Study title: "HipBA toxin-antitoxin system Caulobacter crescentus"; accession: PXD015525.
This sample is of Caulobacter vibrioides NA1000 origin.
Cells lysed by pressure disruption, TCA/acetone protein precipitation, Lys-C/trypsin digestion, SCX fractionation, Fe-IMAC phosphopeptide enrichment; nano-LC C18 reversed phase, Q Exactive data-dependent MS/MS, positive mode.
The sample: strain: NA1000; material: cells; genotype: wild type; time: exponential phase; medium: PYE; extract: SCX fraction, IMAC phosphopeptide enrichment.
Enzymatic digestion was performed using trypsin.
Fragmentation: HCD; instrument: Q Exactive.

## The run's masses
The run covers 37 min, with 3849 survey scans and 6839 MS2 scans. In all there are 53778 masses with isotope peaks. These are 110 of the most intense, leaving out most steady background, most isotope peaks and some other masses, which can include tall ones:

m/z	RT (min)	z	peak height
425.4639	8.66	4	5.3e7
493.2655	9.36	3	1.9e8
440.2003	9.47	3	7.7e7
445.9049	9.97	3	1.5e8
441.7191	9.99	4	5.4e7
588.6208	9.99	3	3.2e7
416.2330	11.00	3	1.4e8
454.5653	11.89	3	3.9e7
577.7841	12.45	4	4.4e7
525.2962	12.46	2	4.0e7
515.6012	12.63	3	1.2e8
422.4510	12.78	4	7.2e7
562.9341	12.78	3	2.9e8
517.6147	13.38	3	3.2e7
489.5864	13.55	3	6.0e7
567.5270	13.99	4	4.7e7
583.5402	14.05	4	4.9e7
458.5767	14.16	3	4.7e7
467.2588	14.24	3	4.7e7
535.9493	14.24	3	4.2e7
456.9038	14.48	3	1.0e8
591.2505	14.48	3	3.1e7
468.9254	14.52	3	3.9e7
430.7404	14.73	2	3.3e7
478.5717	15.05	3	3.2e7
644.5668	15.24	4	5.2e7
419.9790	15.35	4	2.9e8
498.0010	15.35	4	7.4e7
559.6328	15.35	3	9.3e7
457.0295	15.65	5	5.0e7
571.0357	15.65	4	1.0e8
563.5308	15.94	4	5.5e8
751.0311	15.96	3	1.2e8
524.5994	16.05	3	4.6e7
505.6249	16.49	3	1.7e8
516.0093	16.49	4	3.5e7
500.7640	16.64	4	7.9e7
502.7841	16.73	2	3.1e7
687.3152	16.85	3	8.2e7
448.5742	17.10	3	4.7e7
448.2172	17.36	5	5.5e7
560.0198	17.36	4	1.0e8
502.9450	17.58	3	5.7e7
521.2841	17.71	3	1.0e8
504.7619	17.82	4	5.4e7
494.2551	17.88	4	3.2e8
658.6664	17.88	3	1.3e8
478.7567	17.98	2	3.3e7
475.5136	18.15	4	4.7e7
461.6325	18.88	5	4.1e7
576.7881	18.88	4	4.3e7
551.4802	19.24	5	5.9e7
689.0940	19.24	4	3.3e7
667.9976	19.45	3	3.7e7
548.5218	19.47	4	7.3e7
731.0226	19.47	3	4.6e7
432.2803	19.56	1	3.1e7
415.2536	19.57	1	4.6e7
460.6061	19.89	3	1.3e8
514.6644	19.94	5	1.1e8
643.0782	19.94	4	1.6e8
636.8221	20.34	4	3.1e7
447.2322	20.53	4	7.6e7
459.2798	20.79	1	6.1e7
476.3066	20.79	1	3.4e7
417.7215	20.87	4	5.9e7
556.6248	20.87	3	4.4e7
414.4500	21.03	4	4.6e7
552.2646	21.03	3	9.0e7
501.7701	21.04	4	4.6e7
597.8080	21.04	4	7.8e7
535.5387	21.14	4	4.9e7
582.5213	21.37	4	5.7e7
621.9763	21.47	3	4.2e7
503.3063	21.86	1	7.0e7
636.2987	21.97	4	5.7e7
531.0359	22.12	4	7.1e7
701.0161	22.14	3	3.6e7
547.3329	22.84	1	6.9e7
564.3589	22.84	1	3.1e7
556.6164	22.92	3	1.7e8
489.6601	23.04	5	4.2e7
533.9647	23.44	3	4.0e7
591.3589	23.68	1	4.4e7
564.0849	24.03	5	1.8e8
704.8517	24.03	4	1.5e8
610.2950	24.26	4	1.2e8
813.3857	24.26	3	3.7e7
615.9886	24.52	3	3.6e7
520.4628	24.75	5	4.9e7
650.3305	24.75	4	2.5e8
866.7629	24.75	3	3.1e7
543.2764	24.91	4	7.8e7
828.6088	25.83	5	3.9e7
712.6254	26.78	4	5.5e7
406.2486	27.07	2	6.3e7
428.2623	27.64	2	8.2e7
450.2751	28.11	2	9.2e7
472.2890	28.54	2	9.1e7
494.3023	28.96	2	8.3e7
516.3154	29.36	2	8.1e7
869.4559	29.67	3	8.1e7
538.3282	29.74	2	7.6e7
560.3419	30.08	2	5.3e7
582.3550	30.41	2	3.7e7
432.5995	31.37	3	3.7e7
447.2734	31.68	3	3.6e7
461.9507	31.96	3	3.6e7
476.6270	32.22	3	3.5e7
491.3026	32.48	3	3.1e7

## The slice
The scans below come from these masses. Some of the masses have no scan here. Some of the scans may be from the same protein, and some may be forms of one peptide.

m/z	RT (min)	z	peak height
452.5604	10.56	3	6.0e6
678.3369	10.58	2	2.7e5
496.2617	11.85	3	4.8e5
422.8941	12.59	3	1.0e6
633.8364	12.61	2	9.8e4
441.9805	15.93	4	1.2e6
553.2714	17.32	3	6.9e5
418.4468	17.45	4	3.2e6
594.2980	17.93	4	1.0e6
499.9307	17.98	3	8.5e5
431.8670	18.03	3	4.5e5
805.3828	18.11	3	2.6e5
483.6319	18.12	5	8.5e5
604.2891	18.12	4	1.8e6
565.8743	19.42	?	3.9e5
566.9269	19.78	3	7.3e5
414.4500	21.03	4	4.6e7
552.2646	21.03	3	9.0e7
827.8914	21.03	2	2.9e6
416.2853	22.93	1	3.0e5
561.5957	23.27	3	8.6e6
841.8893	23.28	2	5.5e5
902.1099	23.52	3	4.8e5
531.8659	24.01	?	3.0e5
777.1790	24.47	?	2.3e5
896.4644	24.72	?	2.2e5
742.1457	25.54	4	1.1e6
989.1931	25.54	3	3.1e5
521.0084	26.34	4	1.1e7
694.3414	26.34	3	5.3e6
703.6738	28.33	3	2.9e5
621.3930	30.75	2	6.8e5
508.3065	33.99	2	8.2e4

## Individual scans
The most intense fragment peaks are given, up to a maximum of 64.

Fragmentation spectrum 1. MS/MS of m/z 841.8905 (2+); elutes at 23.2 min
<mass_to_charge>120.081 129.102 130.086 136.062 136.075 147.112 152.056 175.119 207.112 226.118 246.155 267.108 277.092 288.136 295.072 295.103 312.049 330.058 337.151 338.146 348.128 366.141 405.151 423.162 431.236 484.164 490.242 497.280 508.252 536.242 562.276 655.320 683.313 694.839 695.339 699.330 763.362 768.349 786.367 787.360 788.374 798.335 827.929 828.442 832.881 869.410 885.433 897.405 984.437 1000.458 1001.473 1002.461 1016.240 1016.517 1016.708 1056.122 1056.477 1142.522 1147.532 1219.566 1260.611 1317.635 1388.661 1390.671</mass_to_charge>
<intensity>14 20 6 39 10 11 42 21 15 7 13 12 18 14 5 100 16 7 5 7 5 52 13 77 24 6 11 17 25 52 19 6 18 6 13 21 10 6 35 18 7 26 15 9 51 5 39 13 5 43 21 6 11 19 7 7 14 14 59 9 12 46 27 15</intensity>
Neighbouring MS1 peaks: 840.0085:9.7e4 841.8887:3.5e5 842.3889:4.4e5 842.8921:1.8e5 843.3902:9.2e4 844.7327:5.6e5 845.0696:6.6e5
Assigned peaks:
- immonium F, 120.081
- y1, 175.119
- y2, 246.155
- a2, 267.108
- b2-H2O, 277.092
- b2, 295.103
- a3, 338.146
- b3-H2O, 348.128
- b3, 366.141
- b4-H2O, 405.151
- b4, 423.162
- y4, 431.236
- a5, 508.252
- b5, 536.242
- y5, 562.276
- a6, 655.320
- b6, 683.313
- y13++, 694.839
- y6, 699.330
- y14++, 763.362
- y7-H2O, 768.349
- y7, 786.367
- b7, 798.335
- precursor-H2O++, 832.881
- a8, 869.410
- y8, 885.433
- b8, 897.405
- b9, 984.437
- y9, 1000.458
- y10, 1147.532
- y11, 1260.611
- y12, 1317.635
- y13, 1388.661
Match: (+27.99)-EHAGLFDVSHMGQAR 0.90

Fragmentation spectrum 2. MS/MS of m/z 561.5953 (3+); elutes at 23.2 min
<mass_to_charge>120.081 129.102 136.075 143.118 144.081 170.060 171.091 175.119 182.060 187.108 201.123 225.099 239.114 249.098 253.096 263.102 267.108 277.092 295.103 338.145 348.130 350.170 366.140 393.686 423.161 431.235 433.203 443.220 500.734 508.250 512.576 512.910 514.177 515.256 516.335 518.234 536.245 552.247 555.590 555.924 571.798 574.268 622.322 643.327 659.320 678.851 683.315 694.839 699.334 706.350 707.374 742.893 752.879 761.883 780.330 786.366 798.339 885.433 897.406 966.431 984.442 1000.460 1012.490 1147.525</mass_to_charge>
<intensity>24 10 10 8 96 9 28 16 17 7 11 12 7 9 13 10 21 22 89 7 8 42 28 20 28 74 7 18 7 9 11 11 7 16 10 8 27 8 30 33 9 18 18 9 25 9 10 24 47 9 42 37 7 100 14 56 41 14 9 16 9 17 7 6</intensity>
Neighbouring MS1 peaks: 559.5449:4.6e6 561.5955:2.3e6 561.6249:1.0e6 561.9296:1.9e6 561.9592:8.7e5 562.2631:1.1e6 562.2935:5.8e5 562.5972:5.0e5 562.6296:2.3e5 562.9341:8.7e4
The same neutral mass as scan 1, at another charge and at about the same time. Shared peaks include that scan's y1, y4, y6, y7, y8, y9, y10 and y13++.
Assigned peaks:
- immonium F, 120.081
- y1, 175.119
- internal-VS, 187.108
- internal-SH, 225.099
- internal-FD, 263.102
- a2, 267.108
- b2-H2O, 277.092
- b2, 295.103
- a3, 338.145
- b3-H2O, 348.130
- y6++, 350.170
- b3, 366.140
- y7++, 393.686
- b4, 423.161
- y4, 431.235
- y8++, 443.220
- y9++, 500.734
- a5, 508.250
- b5-H2O, 518.234
- b5, 536.245
- b10-H2O++, 552.247
- precursor-H2O+++, 555.590
- precursor-H2O+++ iso1, 555.924
- y10++, 574.268
- y12++, 659.320
- b6, 683.315
- y13++, 694.839
- y6, 699.334
- b7-H2O, 780.330
- y7, 786.366
- b7, 798.339
- y8, 885.433
- b8, 897.406
- b9-H2O, 966.431
- b9, 984.442
- y9, 1000.460
- y10, 1147.525
Match: (+27.99)-EHAGLFDVSHMGQAR 0.70

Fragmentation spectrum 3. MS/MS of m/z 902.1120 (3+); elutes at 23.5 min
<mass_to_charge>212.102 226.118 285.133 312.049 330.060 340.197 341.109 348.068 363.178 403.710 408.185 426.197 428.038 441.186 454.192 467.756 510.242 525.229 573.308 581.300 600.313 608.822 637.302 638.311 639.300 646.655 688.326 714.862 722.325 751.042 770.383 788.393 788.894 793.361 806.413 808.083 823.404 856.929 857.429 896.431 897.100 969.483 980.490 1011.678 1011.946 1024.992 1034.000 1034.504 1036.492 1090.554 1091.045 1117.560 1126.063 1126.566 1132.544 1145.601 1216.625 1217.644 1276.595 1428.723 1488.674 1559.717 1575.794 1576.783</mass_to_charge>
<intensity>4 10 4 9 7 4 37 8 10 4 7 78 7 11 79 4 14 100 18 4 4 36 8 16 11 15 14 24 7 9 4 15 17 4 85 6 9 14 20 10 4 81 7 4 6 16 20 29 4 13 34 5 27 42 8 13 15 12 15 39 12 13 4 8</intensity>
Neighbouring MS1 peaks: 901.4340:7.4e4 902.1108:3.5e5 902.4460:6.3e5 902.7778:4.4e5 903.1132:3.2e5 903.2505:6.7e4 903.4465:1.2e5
Assigned peaks:
- internal-PN, 212.102
- internal-PQ, 226.118
- internal-HF, 285.133
- internal-PNK, 340.197
- b4, 341.109
- internal-PQH, 363.178
- y7++, 403.710
- a5, 426.197
- b5, 454.192
- y8++, 467.756
- internal-PQHF, 510.242
- b6, 525.229
- y10++, 573.308
- y5, 581.300
- y11-NH3++, 600.313
- y11++, 608.822
- b7, 638.311
- y13++, 714.862
- internal-PQHFPD, 722.325
- y14++, 788.393
- y14++ iso1, 788.894
- y7, 806.413
- y15++, 856.929
- y15++ iso1, 857.429
- precursor-NH3+++, 896.431
- y17++, 969.483
- y18-H2O++, 1024.992
- y18++, 1034.000
- y18++ iso1, 1034.504
- y19++, 1090.554
- y20-NH3++, 1117.560
- y20++, 1126.063
- y20++ iso1, 1126.566
- y10, 1145.601
- y11, 1216.625
- b12, 1276.595
- y13, 1428.723
- b14, 1488.674
- b15, 1559.717
- y14, 1575.794
Match: (-17.03)-QGDGIALEPQHFPDAPNKPQFASTR 0.99

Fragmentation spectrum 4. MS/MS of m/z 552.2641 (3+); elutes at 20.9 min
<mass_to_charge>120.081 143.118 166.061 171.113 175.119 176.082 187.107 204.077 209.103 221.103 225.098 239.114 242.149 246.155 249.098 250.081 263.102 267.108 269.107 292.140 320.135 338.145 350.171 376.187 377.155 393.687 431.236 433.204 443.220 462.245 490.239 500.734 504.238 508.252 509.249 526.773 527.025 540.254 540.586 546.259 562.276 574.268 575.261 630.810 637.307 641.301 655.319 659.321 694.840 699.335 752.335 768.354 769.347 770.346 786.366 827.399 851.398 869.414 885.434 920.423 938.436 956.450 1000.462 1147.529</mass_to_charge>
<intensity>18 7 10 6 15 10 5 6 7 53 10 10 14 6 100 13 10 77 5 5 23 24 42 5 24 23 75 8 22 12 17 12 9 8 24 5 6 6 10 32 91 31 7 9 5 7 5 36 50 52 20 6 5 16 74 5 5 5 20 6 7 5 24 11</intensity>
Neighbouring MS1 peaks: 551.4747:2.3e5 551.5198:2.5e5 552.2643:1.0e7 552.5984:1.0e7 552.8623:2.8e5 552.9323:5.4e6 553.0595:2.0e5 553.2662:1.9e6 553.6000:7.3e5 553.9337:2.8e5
Relative to scan 1, this peptide measures about 28.00 Da lighter. Shared peaks include scan 1's y4, y5, y6, y7, y8, y9, y10 and y13++. Moved by the same mass: that scan's b2 to 267.108, b3 to 338.145, b5 to 508.252, b6 to 655.319, b7 to 770.346.
Assigned peaks:
- immonium F, 120.081
- internal-GL-CO, 143.118
- internal-GL, 171.113
- y1, 175.119
- internal-VS, 187.107
- internal-HA, 209.103
- internal-SH, 225.098
- a2, 239.114
- internal-AGL, 242.149
- y2, 246.155
- b2-H2O, 249.098
- internal-FD, 263.102
- b2, 267.108
- internal-HM, 269.107
- b3-H2O, 320.135
- b3, 338.145
- y6++, 350.171
- internal-LFD, 376.187
- b4-H2O, 377.155
- y7++, 393.687
- y4, 431.236
- y8++, 443.220
- b5-H2O, 490.239
- y9++, 500.734
- b5, 508.252
- y14+++, 509.249
- precursor-H2O+++, 546.259
- y5, 562.276
- y10++, 574.268
- y11++, 630.810
- b6-H2O, 637.307
- b6, 655.319
- y12++, 659.321
- y13++, 694.840
- y6, 699.335
- b7-H2O, 752.335
- y7-H2O, 768.354
- y7-NH3, 769.347
- b7, 770.346
- y7, 786.366
- b8-H2O, 851.398
- b8, 869.414
- y8, 885.434
- b9-H2O, 938.436
- b9, 956.450
- y9, 1000.462
- y10, 1147.529
Match: EHAGLFDVSHMGQAR 0.99

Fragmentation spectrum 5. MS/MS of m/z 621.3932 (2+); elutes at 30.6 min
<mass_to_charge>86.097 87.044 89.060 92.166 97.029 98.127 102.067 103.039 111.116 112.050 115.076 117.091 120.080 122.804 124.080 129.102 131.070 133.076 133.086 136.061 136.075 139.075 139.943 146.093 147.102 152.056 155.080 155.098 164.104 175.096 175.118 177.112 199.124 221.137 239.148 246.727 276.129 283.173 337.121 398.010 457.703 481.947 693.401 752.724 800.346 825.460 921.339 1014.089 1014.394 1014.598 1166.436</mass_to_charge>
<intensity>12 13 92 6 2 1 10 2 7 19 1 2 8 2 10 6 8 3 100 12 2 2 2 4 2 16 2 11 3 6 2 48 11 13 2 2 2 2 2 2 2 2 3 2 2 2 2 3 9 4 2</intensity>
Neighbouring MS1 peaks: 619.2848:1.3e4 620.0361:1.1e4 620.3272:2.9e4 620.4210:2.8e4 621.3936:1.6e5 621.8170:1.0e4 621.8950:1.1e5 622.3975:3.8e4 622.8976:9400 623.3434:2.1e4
Assigned peaks: none
Match: none found

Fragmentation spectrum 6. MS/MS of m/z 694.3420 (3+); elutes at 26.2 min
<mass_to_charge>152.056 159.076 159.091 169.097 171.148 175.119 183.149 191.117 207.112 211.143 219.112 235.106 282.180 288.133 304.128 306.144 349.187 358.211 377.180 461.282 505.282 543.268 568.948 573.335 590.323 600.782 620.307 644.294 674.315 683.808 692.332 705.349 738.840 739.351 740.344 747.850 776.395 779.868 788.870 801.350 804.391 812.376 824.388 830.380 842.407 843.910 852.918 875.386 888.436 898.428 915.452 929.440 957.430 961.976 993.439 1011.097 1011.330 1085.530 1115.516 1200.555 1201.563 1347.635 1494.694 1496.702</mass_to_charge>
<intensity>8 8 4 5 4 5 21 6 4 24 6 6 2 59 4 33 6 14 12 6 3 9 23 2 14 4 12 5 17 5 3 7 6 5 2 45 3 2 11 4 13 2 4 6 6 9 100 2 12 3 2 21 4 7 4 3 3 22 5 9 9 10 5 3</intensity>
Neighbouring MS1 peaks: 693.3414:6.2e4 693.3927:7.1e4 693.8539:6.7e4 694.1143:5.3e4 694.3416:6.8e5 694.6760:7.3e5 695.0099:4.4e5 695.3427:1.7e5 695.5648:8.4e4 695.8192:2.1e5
Assigned peaks:
- b2, 159.076
- internal-AP, 169.097
- internal-PL-CO, 183.149
- internal-FA-CO, 191.117
- internal-SF-CO, 207.112
- internal-PL, 211.143
- internal-FA, 219.112
- internal-SF, 235.106
- internal-APL, 282.180
- b3-H2O, 288.133
- b3, 306.144
- a4, 349.187
- internal-PLF, 358.211
- b4, 377.180
- y4, 461.282
- internal-PLFF, 505.282
- y10++, 543.268
- y5, 590.323
- y11++, 600.782
- internal-PLFFD, 620.307
- y12++, 674.315
- y6, 705.349
- y13-H2O++, 738.840
- y13++, 747.850
- y14++, 804.391
- y7, 842.407
- y15-H2O++, 843.910
- y15++, 852.918
- y16++, 888.436
- y8, 929.440
- y17++, 961.976
- y10, 1085.530
- y11, 1200.555
- y11 iso1, 1201.563
- y12, 1347.635
- y13, 1494.694
Match: ASFAPLFFDGVSHDESARK 0.99

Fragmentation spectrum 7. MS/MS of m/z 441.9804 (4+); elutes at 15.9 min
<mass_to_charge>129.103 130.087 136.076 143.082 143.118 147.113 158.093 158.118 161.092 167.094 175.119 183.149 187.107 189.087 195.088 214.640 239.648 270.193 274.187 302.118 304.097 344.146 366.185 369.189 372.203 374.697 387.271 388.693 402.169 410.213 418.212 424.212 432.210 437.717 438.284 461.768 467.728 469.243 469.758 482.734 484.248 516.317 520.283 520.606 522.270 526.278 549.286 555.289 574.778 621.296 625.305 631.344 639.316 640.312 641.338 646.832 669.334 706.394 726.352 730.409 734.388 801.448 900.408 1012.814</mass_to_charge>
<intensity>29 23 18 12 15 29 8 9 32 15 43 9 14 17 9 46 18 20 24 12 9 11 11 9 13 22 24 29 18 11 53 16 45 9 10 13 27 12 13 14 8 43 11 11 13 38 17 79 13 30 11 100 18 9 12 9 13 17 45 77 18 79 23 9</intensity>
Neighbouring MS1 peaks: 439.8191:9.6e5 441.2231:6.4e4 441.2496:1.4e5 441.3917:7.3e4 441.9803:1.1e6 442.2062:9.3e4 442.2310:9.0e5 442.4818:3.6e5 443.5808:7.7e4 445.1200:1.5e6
Assigned peaks:
- y1-NH3, 158.093
- a2, 161.092
- internal-GH-CO, 167.094
- y1, 175.119
- b2, 189.087
- internal-GH, 195.088
- y2, 274.187
- internal-VDE, 344.146
- y3, 387.271
- y8++, 469.758
- b9++, 482.734
- y4, 516.317
- y14+++, 526.278
- y15+++, 555.289
- b12++, 625.305
- y5, 631.344
- b6, 641.338
- y12++, 646.832
- y6, 730.409
- y7, 801.448
Match: TSQRPAEGHAVDELVR 0.99

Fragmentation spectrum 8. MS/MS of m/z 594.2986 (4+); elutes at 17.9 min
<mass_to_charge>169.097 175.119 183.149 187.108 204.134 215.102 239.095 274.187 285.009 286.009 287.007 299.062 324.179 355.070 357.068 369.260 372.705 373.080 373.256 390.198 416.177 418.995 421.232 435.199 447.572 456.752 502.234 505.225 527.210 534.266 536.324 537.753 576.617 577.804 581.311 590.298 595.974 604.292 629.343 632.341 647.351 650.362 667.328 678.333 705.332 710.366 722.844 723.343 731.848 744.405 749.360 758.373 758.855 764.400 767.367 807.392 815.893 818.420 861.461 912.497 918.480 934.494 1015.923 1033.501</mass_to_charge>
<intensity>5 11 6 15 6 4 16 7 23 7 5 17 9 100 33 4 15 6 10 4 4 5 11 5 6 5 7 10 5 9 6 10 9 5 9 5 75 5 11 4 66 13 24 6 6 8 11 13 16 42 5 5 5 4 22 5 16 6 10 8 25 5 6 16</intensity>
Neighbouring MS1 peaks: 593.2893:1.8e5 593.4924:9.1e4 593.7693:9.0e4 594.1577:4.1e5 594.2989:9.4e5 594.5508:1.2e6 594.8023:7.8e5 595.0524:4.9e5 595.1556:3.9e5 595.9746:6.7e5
Assigned peaks:
- internal-PA, 169.097
- y1, 175.119
- y2, 274.187
- b5++, 324.179
- b3, 369.260
- b6++, 372.705
- y3, 373.256
- internal-GDKD, 416.177
- b7++, 421.232
- internal-RYD, 435.199
- b8++, 456.752
- y19++++, 502.234
- internal-VRYD, 534.266
- y4, 536.324
- y17+++, 576.617
- y11++, 581.311
- b5-H2O, 629.343
- b5, 647.351
- y6, 650.362
- y13++, 667.328
- y14-H2O++, 722.844
- y14-NH3++, 723.343
- y14++, 731.848
- b6, 744.405
- y15-NH3++, 758.855
- y7, 764.400
- y15++, 767.367
- y16++, 815.893
- y8, 861.461
- b8, 912.497
- y9, 918.480
- y10, 1033.501
Match: LVRYDPPAEGDKDGPNGGYVVR 0.99

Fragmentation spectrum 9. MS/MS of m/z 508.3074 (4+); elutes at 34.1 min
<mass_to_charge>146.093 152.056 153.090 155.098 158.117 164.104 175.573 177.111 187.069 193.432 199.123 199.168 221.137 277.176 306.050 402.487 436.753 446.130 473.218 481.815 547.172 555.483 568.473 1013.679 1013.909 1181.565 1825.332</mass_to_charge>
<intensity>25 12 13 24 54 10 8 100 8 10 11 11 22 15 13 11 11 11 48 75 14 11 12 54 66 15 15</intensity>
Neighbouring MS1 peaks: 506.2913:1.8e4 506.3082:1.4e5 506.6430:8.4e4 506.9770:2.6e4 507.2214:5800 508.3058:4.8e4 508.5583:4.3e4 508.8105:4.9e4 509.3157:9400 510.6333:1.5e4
Assigned peaks: none
Match: none found

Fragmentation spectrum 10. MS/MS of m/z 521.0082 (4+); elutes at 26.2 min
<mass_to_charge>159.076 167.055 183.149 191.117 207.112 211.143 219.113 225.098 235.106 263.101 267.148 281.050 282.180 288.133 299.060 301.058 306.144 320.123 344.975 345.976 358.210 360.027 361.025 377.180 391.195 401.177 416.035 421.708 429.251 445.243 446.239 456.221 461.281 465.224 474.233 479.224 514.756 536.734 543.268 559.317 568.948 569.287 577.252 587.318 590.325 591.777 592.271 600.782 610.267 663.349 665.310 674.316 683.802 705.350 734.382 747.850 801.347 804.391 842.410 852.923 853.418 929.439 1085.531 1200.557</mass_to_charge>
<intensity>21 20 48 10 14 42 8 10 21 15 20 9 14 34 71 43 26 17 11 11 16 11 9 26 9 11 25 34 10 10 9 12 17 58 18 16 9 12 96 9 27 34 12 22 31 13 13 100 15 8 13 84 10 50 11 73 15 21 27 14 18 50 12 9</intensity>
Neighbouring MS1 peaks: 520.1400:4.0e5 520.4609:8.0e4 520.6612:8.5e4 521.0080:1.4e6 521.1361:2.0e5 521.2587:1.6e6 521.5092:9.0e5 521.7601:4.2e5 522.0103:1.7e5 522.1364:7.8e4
Same neutral mass as scan 6, at another charge and at about the same time. Shared peaks include that scan's y10, y10++, y11, y11++, y12++, y13++, y14++ and y15++.
Assigned peaks:
- b2, 159.076
- internal-PL-CO, 183.149
- internal-FA-CO, 191.117
- internal-SF-CO, 207.112
- internal-PL, 211.143
- internal-FA, 219.113
- internal-SH, 225.098
- internal-SF, 235.106
- internal-FD, 263.101
- internal-APL, 282.180
- b3-H2O, 288.133
- b3, 306.144
- internal-FDG, 320.123
- internal-PLF, 358.210
- b4, 377.180
- y7++, 421.708
- internal-FAPL, 429.251
- a5, 446.239
- b5-H2O, 456.221
- y4, 461.281
- y8++, 465.224
- b5, 474.233
- y9++, 514.756
- y10++, 543.268
- y15+++, 568.948
- y15+++ iso1, 569.287
- b6, 587.318
- y5, 590.325
- y11-H2O++, 591.777
- y11-NH3++, 592.271
- y11++, 600.782
- y12-H2O++, 665.310
- y12++, 674.316
- y6, 705.350
- b7, 734.382
- y13++, 747.850
- y14++, 804.391
- y7, 842.410
- y15++, 852.923
- y15++ iso1, 853.418
- y8, 929.439
- y10, 1085.531
- y11, 1200.557
Match: ASFAPLFFDGVSHDESARK 0.99

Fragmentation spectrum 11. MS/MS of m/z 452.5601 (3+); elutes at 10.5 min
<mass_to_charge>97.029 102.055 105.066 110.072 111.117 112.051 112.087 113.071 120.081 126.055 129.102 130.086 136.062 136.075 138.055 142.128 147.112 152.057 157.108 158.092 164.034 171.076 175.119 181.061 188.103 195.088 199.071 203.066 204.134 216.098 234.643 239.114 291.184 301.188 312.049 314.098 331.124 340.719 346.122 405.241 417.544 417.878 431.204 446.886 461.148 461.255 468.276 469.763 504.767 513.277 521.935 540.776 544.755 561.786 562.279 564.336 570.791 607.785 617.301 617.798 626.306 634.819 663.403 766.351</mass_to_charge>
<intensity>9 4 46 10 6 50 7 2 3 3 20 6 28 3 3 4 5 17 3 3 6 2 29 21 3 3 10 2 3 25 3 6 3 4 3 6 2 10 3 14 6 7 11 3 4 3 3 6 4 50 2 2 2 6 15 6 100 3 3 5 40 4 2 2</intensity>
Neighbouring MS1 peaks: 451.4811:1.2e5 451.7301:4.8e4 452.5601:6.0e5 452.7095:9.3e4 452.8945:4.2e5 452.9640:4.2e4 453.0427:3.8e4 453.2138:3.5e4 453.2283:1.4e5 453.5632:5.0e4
Assigned peaks:
- immonium E, 102.055
- immonium H, 110.072
- immonium R-NH3, 112.087
- y1-H2O, 157.108
- y1-NH3, 158.092
- y1, 175.119
- a2, 188.103
- b2-NH3, 199.071
- internal-DS, 203.066
- b2, 216.098
- y3++, 234.643
- y4++, 291.184
- b3-NH3, 314.098
- b3, 331.124
- y5++, 340.719
- internal-SEE, 346.122
- y6++, 405.241
- precursor-NH3+++, 446.886
- internal-DSEE, 461.148
- y3, 468.276
- y7++, 469.763
- y8-NH3++, 504.767
- y8++, 513.277
- y9-H2O++, 561.786
- y9-NH3++, 562.279
- y4-NH3, 564.336
- y9++, 570.791
- y10-NH3++, 626.306
- y10++, 634.819
- y5-NH3, 663.403
Match: SQDSEEVIHRR 0.99

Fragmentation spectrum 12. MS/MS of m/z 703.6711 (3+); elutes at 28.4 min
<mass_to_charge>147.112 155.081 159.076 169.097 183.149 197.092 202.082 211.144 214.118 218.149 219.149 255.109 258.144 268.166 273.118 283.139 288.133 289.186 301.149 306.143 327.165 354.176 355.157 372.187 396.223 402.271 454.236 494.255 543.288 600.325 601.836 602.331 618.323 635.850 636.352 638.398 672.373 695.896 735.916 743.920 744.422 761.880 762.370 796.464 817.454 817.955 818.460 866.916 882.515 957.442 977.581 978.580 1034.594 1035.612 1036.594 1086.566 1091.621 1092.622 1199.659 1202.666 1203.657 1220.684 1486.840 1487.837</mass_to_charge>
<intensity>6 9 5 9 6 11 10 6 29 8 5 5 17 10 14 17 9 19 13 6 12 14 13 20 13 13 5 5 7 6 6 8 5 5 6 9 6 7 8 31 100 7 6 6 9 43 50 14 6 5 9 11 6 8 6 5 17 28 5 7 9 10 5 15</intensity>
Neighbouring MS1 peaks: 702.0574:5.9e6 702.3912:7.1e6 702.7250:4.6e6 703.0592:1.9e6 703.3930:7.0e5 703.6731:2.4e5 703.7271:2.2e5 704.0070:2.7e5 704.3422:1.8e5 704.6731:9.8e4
Assigned peaks:
- y1, 147.112
- b2, 159.076
- b3-H2O, 288.133
- y5-NH3++, 301.149
- b3, 306.143
- y5, 618.323
- y15++, 866.916
- y8, 957.442
Match: ASFAPLFFDGVSHDES(+27.99)ARK 0.35

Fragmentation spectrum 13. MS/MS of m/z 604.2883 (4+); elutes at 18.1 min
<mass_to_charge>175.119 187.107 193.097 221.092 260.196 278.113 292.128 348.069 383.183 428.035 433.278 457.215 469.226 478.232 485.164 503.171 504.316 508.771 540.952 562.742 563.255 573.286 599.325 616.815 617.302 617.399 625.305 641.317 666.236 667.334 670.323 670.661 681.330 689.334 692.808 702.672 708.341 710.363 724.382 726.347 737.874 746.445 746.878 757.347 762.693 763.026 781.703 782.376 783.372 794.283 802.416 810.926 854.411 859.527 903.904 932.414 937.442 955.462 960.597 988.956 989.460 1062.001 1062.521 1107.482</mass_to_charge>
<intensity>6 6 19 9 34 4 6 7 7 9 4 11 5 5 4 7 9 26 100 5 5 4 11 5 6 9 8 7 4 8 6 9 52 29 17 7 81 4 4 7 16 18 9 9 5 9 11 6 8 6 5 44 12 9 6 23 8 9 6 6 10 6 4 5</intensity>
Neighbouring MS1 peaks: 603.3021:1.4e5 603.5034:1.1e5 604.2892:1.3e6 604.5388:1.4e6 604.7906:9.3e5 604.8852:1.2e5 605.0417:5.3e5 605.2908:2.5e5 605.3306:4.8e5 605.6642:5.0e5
Assigned peaks:
- internal-GY-CO, 193.097
- internal-GY, 221.092
- y2, 260.196
- internal-GYG, 278.113
- b3, 292.128
- y9++, 508.771
- y14+++, 540.952
- y17+++, 641.317
- y18+++, 670.323
- y18+++ iso1, 670.661
- y19+++, 689.334
- y20+++, 708.341
- y21+++, 762.693
- y21+++ iso1, 763.026
- y22+++, 781.703
- y14-NH3++, 802.416
- y14++, 810.926
- y20++, 1062.001
Match: AGYGGSADDPRVHDAERAEAELK 0.90

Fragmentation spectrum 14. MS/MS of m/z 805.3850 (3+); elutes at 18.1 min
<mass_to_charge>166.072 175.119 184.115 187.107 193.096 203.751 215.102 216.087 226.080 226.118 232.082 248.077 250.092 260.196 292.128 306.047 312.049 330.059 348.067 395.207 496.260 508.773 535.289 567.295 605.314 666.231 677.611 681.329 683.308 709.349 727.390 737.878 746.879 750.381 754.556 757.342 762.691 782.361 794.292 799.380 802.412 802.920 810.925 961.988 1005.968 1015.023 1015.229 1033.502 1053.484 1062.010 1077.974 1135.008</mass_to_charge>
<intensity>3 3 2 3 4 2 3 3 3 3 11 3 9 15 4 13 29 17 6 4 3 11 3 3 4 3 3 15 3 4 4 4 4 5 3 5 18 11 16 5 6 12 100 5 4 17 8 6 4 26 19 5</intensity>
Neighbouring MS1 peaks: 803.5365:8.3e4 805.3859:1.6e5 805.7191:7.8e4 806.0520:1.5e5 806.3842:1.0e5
Same neutral mass as scan 13, in a different charge state and at about the same time. Recurring here: that scan's b3, y2, y9++, y14++, y20++ and y21+++.
Assigned peaks:
- y2, 260.196
- b3, 292.128
- y9++, 508.773
- internal-PRVHD, 605.314
- y21+++, 762.691
- b9, 794.292
- precursor-H2O+++, 799.380
- y14-NH3++, 802.412
- y14++, 810.925
- y19++, 1033.502
- y20-NH3++, 1053.484
- y20++, 1062.010
- b21++, 1077.974
Match: AGYGGSADDPRVHDAERAEAELK 0.60

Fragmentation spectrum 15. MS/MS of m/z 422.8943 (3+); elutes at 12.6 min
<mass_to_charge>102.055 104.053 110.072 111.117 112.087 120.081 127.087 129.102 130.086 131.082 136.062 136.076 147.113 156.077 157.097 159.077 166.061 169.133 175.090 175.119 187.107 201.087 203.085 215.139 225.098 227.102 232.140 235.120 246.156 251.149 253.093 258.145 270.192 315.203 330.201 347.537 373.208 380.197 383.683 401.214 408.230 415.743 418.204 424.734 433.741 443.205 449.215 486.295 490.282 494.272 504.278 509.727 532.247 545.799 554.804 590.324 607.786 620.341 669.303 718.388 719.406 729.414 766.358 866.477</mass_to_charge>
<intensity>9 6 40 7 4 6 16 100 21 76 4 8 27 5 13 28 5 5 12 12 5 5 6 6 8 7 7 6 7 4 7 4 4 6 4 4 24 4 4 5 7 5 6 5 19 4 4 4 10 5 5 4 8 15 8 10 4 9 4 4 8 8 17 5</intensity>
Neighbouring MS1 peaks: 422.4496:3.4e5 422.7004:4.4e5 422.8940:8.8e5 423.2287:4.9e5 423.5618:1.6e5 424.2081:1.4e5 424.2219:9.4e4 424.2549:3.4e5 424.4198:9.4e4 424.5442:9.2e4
Assigned peaks:
- immonium E, 102.055
- immonium H, 110.072
- y1-H2O, 129.102
- y1-NH3, 130.086
- a2, 131.082
- y1, 147.113
- b2, 159.077
- y3++, 187.107
- internal-AE, 201.087
- internal-HD-CO, 225.098
- internal-PE, 227.102
- internal-LH, 251.149
- internal-HD, 253.093
- y2-H2O, 258.145
- y3, 373.208
- y7-H2O++, 424.734
- y7++, 433.741
- y4, 486.295
- y8++, 490.282
- internal-LHDK, 494.272
- y9-H2O++, 545.799
- y9++, 554.804
- y10++, 590.324
- y6, 729.414
- y7, 866.477
Match: SAELHDKLPEK 0.99
Apparently also in the isolation window: GVAMNPVDHPHGGGEGR, charge 4, m/z 422.45; its peaks: b2 157.097, y1 175.119, y2 232.140, y4 418.204, y6 532.247, y7 669.303, y8 766.358

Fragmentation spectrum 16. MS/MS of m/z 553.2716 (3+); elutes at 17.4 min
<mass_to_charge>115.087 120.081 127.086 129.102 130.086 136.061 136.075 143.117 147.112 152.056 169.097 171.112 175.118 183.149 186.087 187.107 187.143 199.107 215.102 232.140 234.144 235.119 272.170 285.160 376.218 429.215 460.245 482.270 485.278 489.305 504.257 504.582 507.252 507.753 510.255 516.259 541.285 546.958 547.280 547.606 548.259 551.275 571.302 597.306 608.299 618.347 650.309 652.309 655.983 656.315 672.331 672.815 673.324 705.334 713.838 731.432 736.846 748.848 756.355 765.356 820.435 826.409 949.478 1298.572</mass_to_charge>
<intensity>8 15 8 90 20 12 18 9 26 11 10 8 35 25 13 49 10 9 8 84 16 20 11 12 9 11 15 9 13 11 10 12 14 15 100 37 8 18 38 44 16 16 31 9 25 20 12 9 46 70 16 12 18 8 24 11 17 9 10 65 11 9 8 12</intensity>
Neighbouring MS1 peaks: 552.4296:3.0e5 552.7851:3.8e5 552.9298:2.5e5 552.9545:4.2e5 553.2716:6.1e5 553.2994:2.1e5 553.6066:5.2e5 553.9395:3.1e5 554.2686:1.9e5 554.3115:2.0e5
Assigned peaks:
- b2-NH3, 169.097
- y1, 175.118
- y2, 232.140
- y4, 460.245
- internal-RPDL, 482.270
- y8++, 507.753
- y9++, 551.275
- y11++, 608.299
- y6, 672.331
- y12++, 672.815
- b13++, 713.838
- y13++, 736.846
- y14-H2O++, 756.355
- y14++, 765.356
Match: KGQEGGSWRPDLDGR 0.99

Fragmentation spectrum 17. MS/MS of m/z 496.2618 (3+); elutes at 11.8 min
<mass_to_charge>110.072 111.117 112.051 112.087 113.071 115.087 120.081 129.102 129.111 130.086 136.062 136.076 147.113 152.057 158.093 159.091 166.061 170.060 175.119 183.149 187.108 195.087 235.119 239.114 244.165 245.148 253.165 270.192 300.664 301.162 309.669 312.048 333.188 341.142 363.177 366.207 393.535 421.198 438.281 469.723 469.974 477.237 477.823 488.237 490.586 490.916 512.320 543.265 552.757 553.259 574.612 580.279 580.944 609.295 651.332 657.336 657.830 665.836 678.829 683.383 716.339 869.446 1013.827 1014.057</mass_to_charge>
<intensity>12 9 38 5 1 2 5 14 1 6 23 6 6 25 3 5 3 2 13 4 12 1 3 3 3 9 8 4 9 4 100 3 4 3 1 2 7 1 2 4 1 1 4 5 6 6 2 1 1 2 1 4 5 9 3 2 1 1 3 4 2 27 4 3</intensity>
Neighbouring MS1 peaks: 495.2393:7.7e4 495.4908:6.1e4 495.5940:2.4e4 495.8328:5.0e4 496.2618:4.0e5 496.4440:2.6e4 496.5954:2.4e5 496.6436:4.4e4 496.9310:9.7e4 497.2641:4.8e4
Assigned peaks:
- immonium R-NH3, 112.087
- y1-NH3, 158.093
- y1, 175.119
- y4++, 245.148
- b2-NH3, 253.165
- b2, 270.192
- y5-H2O++, 300.664
- y5++, 309.669
- y3, 333.188
- y9++, 488.237
- precursor-NH3+++, 490.586
- precursor-NH3+++ iso1, 490.916
- b4, 512.320
- y10++, 552.757
- y10++ iso1, 553.259
- y11++, 609.295
- y12-NH3++, 678.829
- b6, 683.383
- y6-NH3, 716.339
- b8, 869.446
Match: IRIEGNADERGTR 0.99

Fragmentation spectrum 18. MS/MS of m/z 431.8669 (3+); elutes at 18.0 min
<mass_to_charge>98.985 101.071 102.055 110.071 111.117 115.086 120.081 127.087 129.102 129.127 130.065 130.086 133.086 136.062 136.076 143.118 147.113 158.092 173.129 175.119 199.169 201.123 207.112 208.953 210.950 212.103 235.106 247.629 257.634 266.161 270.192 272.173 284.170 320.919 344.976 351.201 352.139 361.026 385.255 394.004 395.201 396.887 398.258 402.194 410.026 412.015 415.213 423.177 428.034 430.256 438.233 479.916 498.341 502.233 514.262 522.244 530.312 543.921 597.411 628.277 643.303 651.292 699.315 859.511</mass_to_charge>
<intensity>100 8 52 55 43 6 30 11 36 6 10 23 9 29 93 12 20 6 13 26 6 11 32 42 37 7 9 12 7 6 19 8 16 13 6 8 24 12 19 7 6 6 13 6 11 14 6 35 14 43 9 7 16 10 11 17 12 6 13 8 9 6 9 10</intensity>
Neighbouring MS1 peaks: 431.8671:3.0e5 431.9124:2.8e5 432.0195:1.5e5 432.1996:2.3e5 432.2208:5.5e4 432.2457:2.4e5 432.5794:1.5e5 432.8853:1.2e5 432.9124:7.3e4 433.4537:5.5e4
Assigned peaks: none
Match: no reliable match

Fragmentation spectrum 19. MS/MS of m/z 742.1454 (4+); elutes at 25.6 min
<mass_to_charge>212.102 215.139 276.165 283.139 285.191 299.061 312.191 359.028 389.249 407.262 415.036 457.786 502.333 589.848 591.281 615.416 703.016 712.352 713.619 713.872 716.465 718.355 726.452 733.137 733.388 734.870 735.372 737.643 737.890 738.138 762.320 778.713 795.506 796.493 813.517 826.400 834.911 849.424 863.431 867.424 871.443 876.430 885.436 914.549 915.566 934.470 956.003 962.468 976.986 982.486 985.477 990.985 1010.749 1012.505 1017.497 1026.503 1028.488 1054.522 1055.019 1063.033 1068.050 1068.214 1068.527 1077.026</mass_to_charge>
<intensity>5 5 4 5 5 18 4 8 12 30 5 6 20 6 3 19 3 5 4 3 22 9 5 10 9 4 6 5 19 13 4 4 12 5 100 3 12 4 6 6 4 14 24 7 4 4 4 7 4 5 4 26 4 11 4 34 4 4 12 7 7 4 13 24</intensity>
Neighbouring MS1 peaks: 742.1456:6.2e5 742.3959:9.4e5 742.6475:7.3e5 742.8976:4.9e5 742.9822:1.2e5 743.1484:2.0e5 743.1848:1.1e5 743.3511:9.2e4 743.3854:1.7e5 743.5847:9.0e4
Assigned peaks:
- internal-PGG, 212.102
- internal-TL, 215.139
- y2, 276.165
- internal-PGGA, 283.139
- internal-PTL, 312.191
- y3, 389.249
- y7++, 407.262
- y8++, 457.786
- y4, 502.333
- y12-H2O++, 589.848
- y5, 615.416
- y6, 716.465
- b20+++, 718.355
- b12++, 734.870
- b12++ iso1, 735.372
- precursor-H2O++++, 737.643
- precursor-NH3++++, 737.890
- precursor-NH3++++ iso1, 738.138
- y7-H2O, 795.506
- y7-NH3, 796.493
- y7, 813.517
- b14-NH3++, 826.400
- b14++, 834.911
- b15-H2O++, 876.430
- b15++, 885.436
- b17++, 962.468
- b18++, 990.985
- b19-H2O++, 1017.497
- b19++, 1026.503
- b20++, 1077.026
Match: EVEALDRIERQEAETPGGATPTLILTR 0.99

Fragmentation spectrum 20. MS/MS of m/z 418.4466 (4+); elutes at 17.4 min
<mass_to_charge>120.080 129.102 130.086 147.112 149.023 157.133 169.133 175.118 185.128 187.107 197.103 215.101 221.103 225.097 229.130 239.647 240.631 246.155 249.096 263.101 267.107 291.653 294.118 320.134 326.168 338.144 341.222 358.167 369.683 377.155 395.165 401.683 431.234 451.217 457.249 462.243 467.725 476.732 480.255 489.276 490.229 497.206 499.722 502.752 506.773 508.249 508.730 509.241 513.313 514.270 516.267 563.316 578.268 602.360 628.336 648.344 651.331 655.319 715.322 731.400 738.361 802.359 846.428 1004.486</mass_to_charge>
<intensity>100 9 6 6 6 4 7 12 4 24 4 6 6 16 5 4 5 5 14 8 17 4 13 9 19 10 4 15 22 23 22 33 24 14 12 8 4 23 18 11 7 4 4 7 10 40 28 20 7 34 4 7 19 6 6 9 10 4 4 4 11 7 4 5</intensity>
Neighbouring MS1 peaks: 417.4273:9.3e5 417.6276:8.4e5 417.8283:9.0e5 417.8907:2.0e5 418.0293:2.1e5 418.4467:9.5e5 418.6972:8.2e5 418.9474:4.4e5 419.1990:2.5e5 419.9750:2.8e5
Against scan 4, the neutral mass is about 15.99 Da heavier. The peaks in common include scan 4's b2, b3, b5, b6, y1, y2 and y4. Shifted by that mass, divided by the ion's charge: scan 4's y5 to 578.268, y6 to 715.322, y6++ to 358.167, y7 to 802.359, y7++ to 401.683.
Assigned peaks:
- immonium F, 120.080
- y1, 175.118
- internal-VS, 187.107
- internal-SH-CO, 197.103
- internal-DV, 215.101
- internal-SH, 225.097
- y2-NH3, 229.130
- y2, 246.155
- b2-H2O, 249.096
- internal-FD, 263.101
- b2, 267.107
- b3-H2O, 320.134
- y6-CH4SO++, 326.168
- b3, 338.144
- y6++, 358.167
- y7-CH4SO++, 369.683
- b4-H2O, 377.155
- b4, 395.165
- y7++, 401.683
- y4, 431.234
- y8++, 451.217
- y9-CH4SO++, 476.732
- a5, 480.255
- y9-H2O++, 499.722
- b5, 508.249
- y9++, 508.730
- y5-CH4SO, 514.270
- y5, 578.268
- y6-CH4SO, 651.331
- b6, 655.319
- y6, 715.322
- y7-CH4SO, 738.361
- y7, 802.359
Match: EHAGLFDVSHM(+15.99)GQAR 0.99

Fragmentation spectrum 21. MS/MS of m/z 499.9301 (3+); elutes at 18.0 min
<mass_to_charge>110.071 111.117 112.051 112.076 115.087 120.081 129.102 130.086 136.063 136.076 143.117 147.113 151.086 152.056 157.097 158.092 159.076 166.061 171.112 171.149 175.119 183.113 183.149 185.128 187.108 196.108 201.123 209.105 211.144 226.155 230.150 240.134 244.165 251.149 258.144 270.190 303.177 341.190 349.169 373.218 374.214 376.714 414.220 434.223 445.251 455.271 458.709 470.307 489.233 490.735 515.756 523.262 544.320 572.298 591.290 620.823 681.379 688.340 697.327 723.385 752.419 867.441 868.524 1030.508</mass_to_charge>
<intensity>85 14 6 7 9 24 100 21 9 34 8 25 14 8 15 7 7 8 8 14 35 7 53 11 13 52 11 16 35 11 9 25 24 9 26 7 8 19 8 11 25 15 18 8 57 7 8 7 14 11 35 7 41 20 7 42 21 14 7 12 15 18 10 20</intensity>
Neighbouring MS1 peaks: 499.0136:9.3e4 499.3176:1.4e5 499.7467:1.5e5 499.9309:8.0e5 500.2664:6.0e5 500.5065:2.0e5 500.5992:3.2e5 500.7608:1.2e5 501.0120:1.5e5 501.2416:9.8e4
Assigned peaks:
- immonium H, 110.071
- a1, 129.102
- immonium Y, 136.076
- internal-VA-CO, 143.117
- b1, 157.097
- y1-NH3, 158.092
- internal-VA, 171.112
- y1, 175.119
- internal-PL-CO, 183.149
- internal-PL, 211.144
- a2, 230.150
- b2-H2O, 240.134
- b2, 258.144
- y3, 303.177
- y7++, 341.190
- y4, 374.214
- y8++, 376.714
- y12+++, 414.220
- y9++, 434.223
- y5, 445.251
- internal-PLYD, 489.233
- y10++, 515.756
- y6, 544.320
- y11++, 572.298
- y12++, 620.823
- y7, 681.379
- internal-PLYDAH, 697.327
- y8, 752.419
- y9, 867.441
- y10, 1030.508
Match: (+27.99)-KTPLYDAHVAAGAR 0.55; K(+27.99)TPLYDAHVAAGAR 0.30; KT(+27.99)PLYDAHVAAGAR 0.05
The doubt is over which residue is modified.

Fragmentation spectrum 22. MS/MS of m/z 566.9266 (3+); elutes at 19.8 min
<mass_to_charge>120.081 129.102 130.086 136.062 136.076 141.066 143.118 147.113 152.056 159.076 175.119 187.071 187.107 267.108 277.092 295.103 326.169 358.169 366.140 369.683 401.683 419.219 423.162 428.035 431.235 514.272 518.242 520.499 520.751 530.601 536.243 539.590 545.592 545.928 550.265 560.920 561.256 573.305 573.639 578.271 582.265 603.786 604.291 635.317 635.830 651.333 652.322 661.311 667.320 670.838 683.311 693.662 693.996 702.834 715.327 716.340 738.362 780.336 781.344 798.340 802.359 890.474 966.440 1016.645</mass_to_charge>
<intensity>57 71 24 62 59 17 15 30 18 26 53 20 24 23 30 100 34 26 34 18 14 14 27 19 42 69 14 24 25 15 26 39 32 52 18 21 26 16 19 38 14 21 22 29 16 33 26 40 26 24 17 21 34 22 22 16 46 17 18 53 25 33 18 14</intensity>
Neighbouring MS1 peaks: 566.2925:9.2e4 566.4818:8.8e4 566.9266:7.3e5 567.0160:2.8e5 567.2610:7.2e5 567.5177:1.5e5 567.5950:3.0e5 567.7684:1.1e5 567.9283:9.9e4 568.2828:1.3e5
Relative to scan 1, the neutral mass is about 15.99 Da heavier. Recurring here: scan 1's b2, b3, b4, b5, b6, b7, y1 and y4. Moved by the same mass, divided by the ion's charge: that scan's y5 to 578.271, y6 to 715.327, y7 to 802.359, y13++ to 702.834.
Assigned peaks:
- immonium F, 120.081
- y1, 175.119
- a2, 267.108
- b2-H2O, 277.092
- b2, 295.103
- y6-CH4SO++, 326.169
- y6++, 358.169
- b3, 366.140
- y7-CH4SO++, 369.683
- y7++, 401.683
- b4, 423.162
- y4, 431.235
- y5-CH4SO, 514.272
- b5, 536.243
- precursor-CH4SO+++, 545.592
- precursor-CH4SO+++ iso1, 545.928
- y10-CH4SO++, 550.265
- precursor-H2O+++, 560.920
- b10++, 561.256
- y5, 578.271
- y10++, 582.265
- y12-CH4SO++, 635.317
- y6-CH4SO, 651.333
- y12++, 667.320
- y13-CH4SO++, 670.838
- b6, 683.311
- y13++, 702.834
- y6, 715.327
- y7-CH4SO, 738.362
- b7-H2O, 780.336
- b7, 798.340
- y7, 802.359
Match: (+27.99)-EHAGLFDVSHM(+15.99)GQAR 0.75

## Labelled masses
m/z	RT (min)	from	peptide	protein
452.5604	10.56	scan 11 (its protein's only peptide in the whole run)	SQDSEEVIHRR	gmk (rests on one peptide)
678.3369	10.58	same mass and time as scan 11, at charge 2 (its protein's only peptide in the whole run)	SQDSEEVIHRR	gmk (rests on one peptide)
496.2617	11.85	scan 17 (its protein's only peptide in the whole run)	IRIEGNADERGTR	pal (rests on one peptide)
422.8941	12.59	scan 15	SAELHDKLPEK	propionyl-CoA carboxylase (A0A0H3CA85)
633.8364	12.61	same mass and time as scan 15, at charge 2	SAELHDKLPEK	propionyl-CoA carboxylase (A0A0H3CA85)
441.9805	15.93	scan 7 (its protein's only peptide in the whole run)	TSQRPAEGHAVDELVR	Inosine-uridine nucleoside N-ribohydrolase (A0A0H3C7Y5) (rests on one peptide)
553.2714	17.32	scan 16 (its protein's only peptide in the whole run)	KGQEGGSWRPDLDGR	Tetratricopeptide repeat family protein (A0A0H3C7F9) (rests on one peptide)
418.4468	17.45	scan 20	EHAGLFDVSHM(+15.99)GQAR	gcvT
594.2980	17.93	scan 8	LVRYDPPAEGDKDGPNGGYVVR	propionyl-CoA carboxylase (A0A0H3CA85)
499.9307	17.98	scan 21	(+27.99)-KTPLYDAHVAAGAR (site uncertain)	gcvT
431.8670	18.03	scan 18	unknown	-
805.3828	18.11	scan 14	AGYGGSADDPRVHDAERAEAELK (uncertain)	Esterase lipase Family protein (A0A0H3C5F0), if the peptide is right
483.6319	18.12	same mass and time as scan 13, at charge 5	AGYGGSADDPRVHDAERAEAELK	Esterase lipase Family protein (A0A0H3C5F0)
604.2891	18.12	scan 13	AGYGGSADDPRVHDAERAEAELK	Esterase lipase Family protein (A0A0H3C5F0)
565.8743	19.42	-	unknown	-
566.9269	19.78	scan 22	(+27.99)-EHAGLFDVSHM(+15.99)GQAR (uncertain)	gcvT, if the peptide is right
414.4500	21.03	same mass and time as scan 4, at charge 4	EHAGLFDVSHMGQAR	gcvT
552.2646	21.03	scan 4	EHAGLFDVSHMGQAR	gcvT
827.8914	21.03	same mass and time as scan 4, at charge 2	EHAGLFDVSHMGQAR	gcvT
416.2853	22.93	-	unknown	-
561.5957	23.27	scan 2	(+27.99)-EHAGLFDVSHMGQAR (uncertain)	gcvT, if the peptide is right
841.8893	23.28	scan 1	(+27.99)-EHAGLFDVSHMGQAR	gcvT
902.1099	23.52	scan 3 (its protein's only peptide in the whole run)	(-17.03)-QGDGIALEPQHFPDAPNKPQFASTR	Aldose 1-epimerase (A0A0H3C7G5) (rests on one peptide)
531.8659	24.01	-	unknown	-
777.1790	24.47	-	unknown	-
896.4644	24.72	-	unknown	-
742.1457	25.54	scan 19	EVEALDRIERQEAETPGGATPTLILTR	Esterase lipase Family protein (A0A0H3C5F0)
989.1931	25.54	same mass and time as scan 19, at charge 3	EVEALDRIERQEAETPGGATPTLILTR	Esterase lipase Family protein (A0A0H3C5F0)
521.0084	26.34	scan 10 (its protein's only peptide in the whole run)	ASFAPLFFDGVSHDESARK	pgl (rests on one peptide)
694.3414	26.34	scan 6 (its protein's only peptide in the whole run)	ASFAPLFFDGVSHDESARK	pgl (rests on one peptide)
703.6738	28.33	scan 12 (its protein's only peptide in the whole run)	ASFAPLFFDGVSHDES(+27.99)ARK (only a guess)	pgl, if the peptide is right (rests on one peptide)
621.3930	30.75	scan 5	unknown	-
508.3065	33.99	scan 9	unknown	-

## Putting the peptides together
- Scans 1, 4, 20 and 21: 2 peptides of aminomethyltransferase (gcvT, A0A0H3CD57). These scans cover residues 13-26 and 52-66 of its 375 residues. Scans 2 and 22 may belong here too.
- Scans 8 and 15: 2 peptides of propionyl-CoA carboxylase (CCNA_02261, A0A0H3CA85). These scans cover residues 355-376 and 584-594 of its 669 residues.
- Scans 13 and 19: 2 peptides of Esterase lipase Family protein (CCNA_00223, A0A0H3C5F0). These scans cover residues 76-98 and 174-200 of its 260 residues. Scan 14 may belong here too.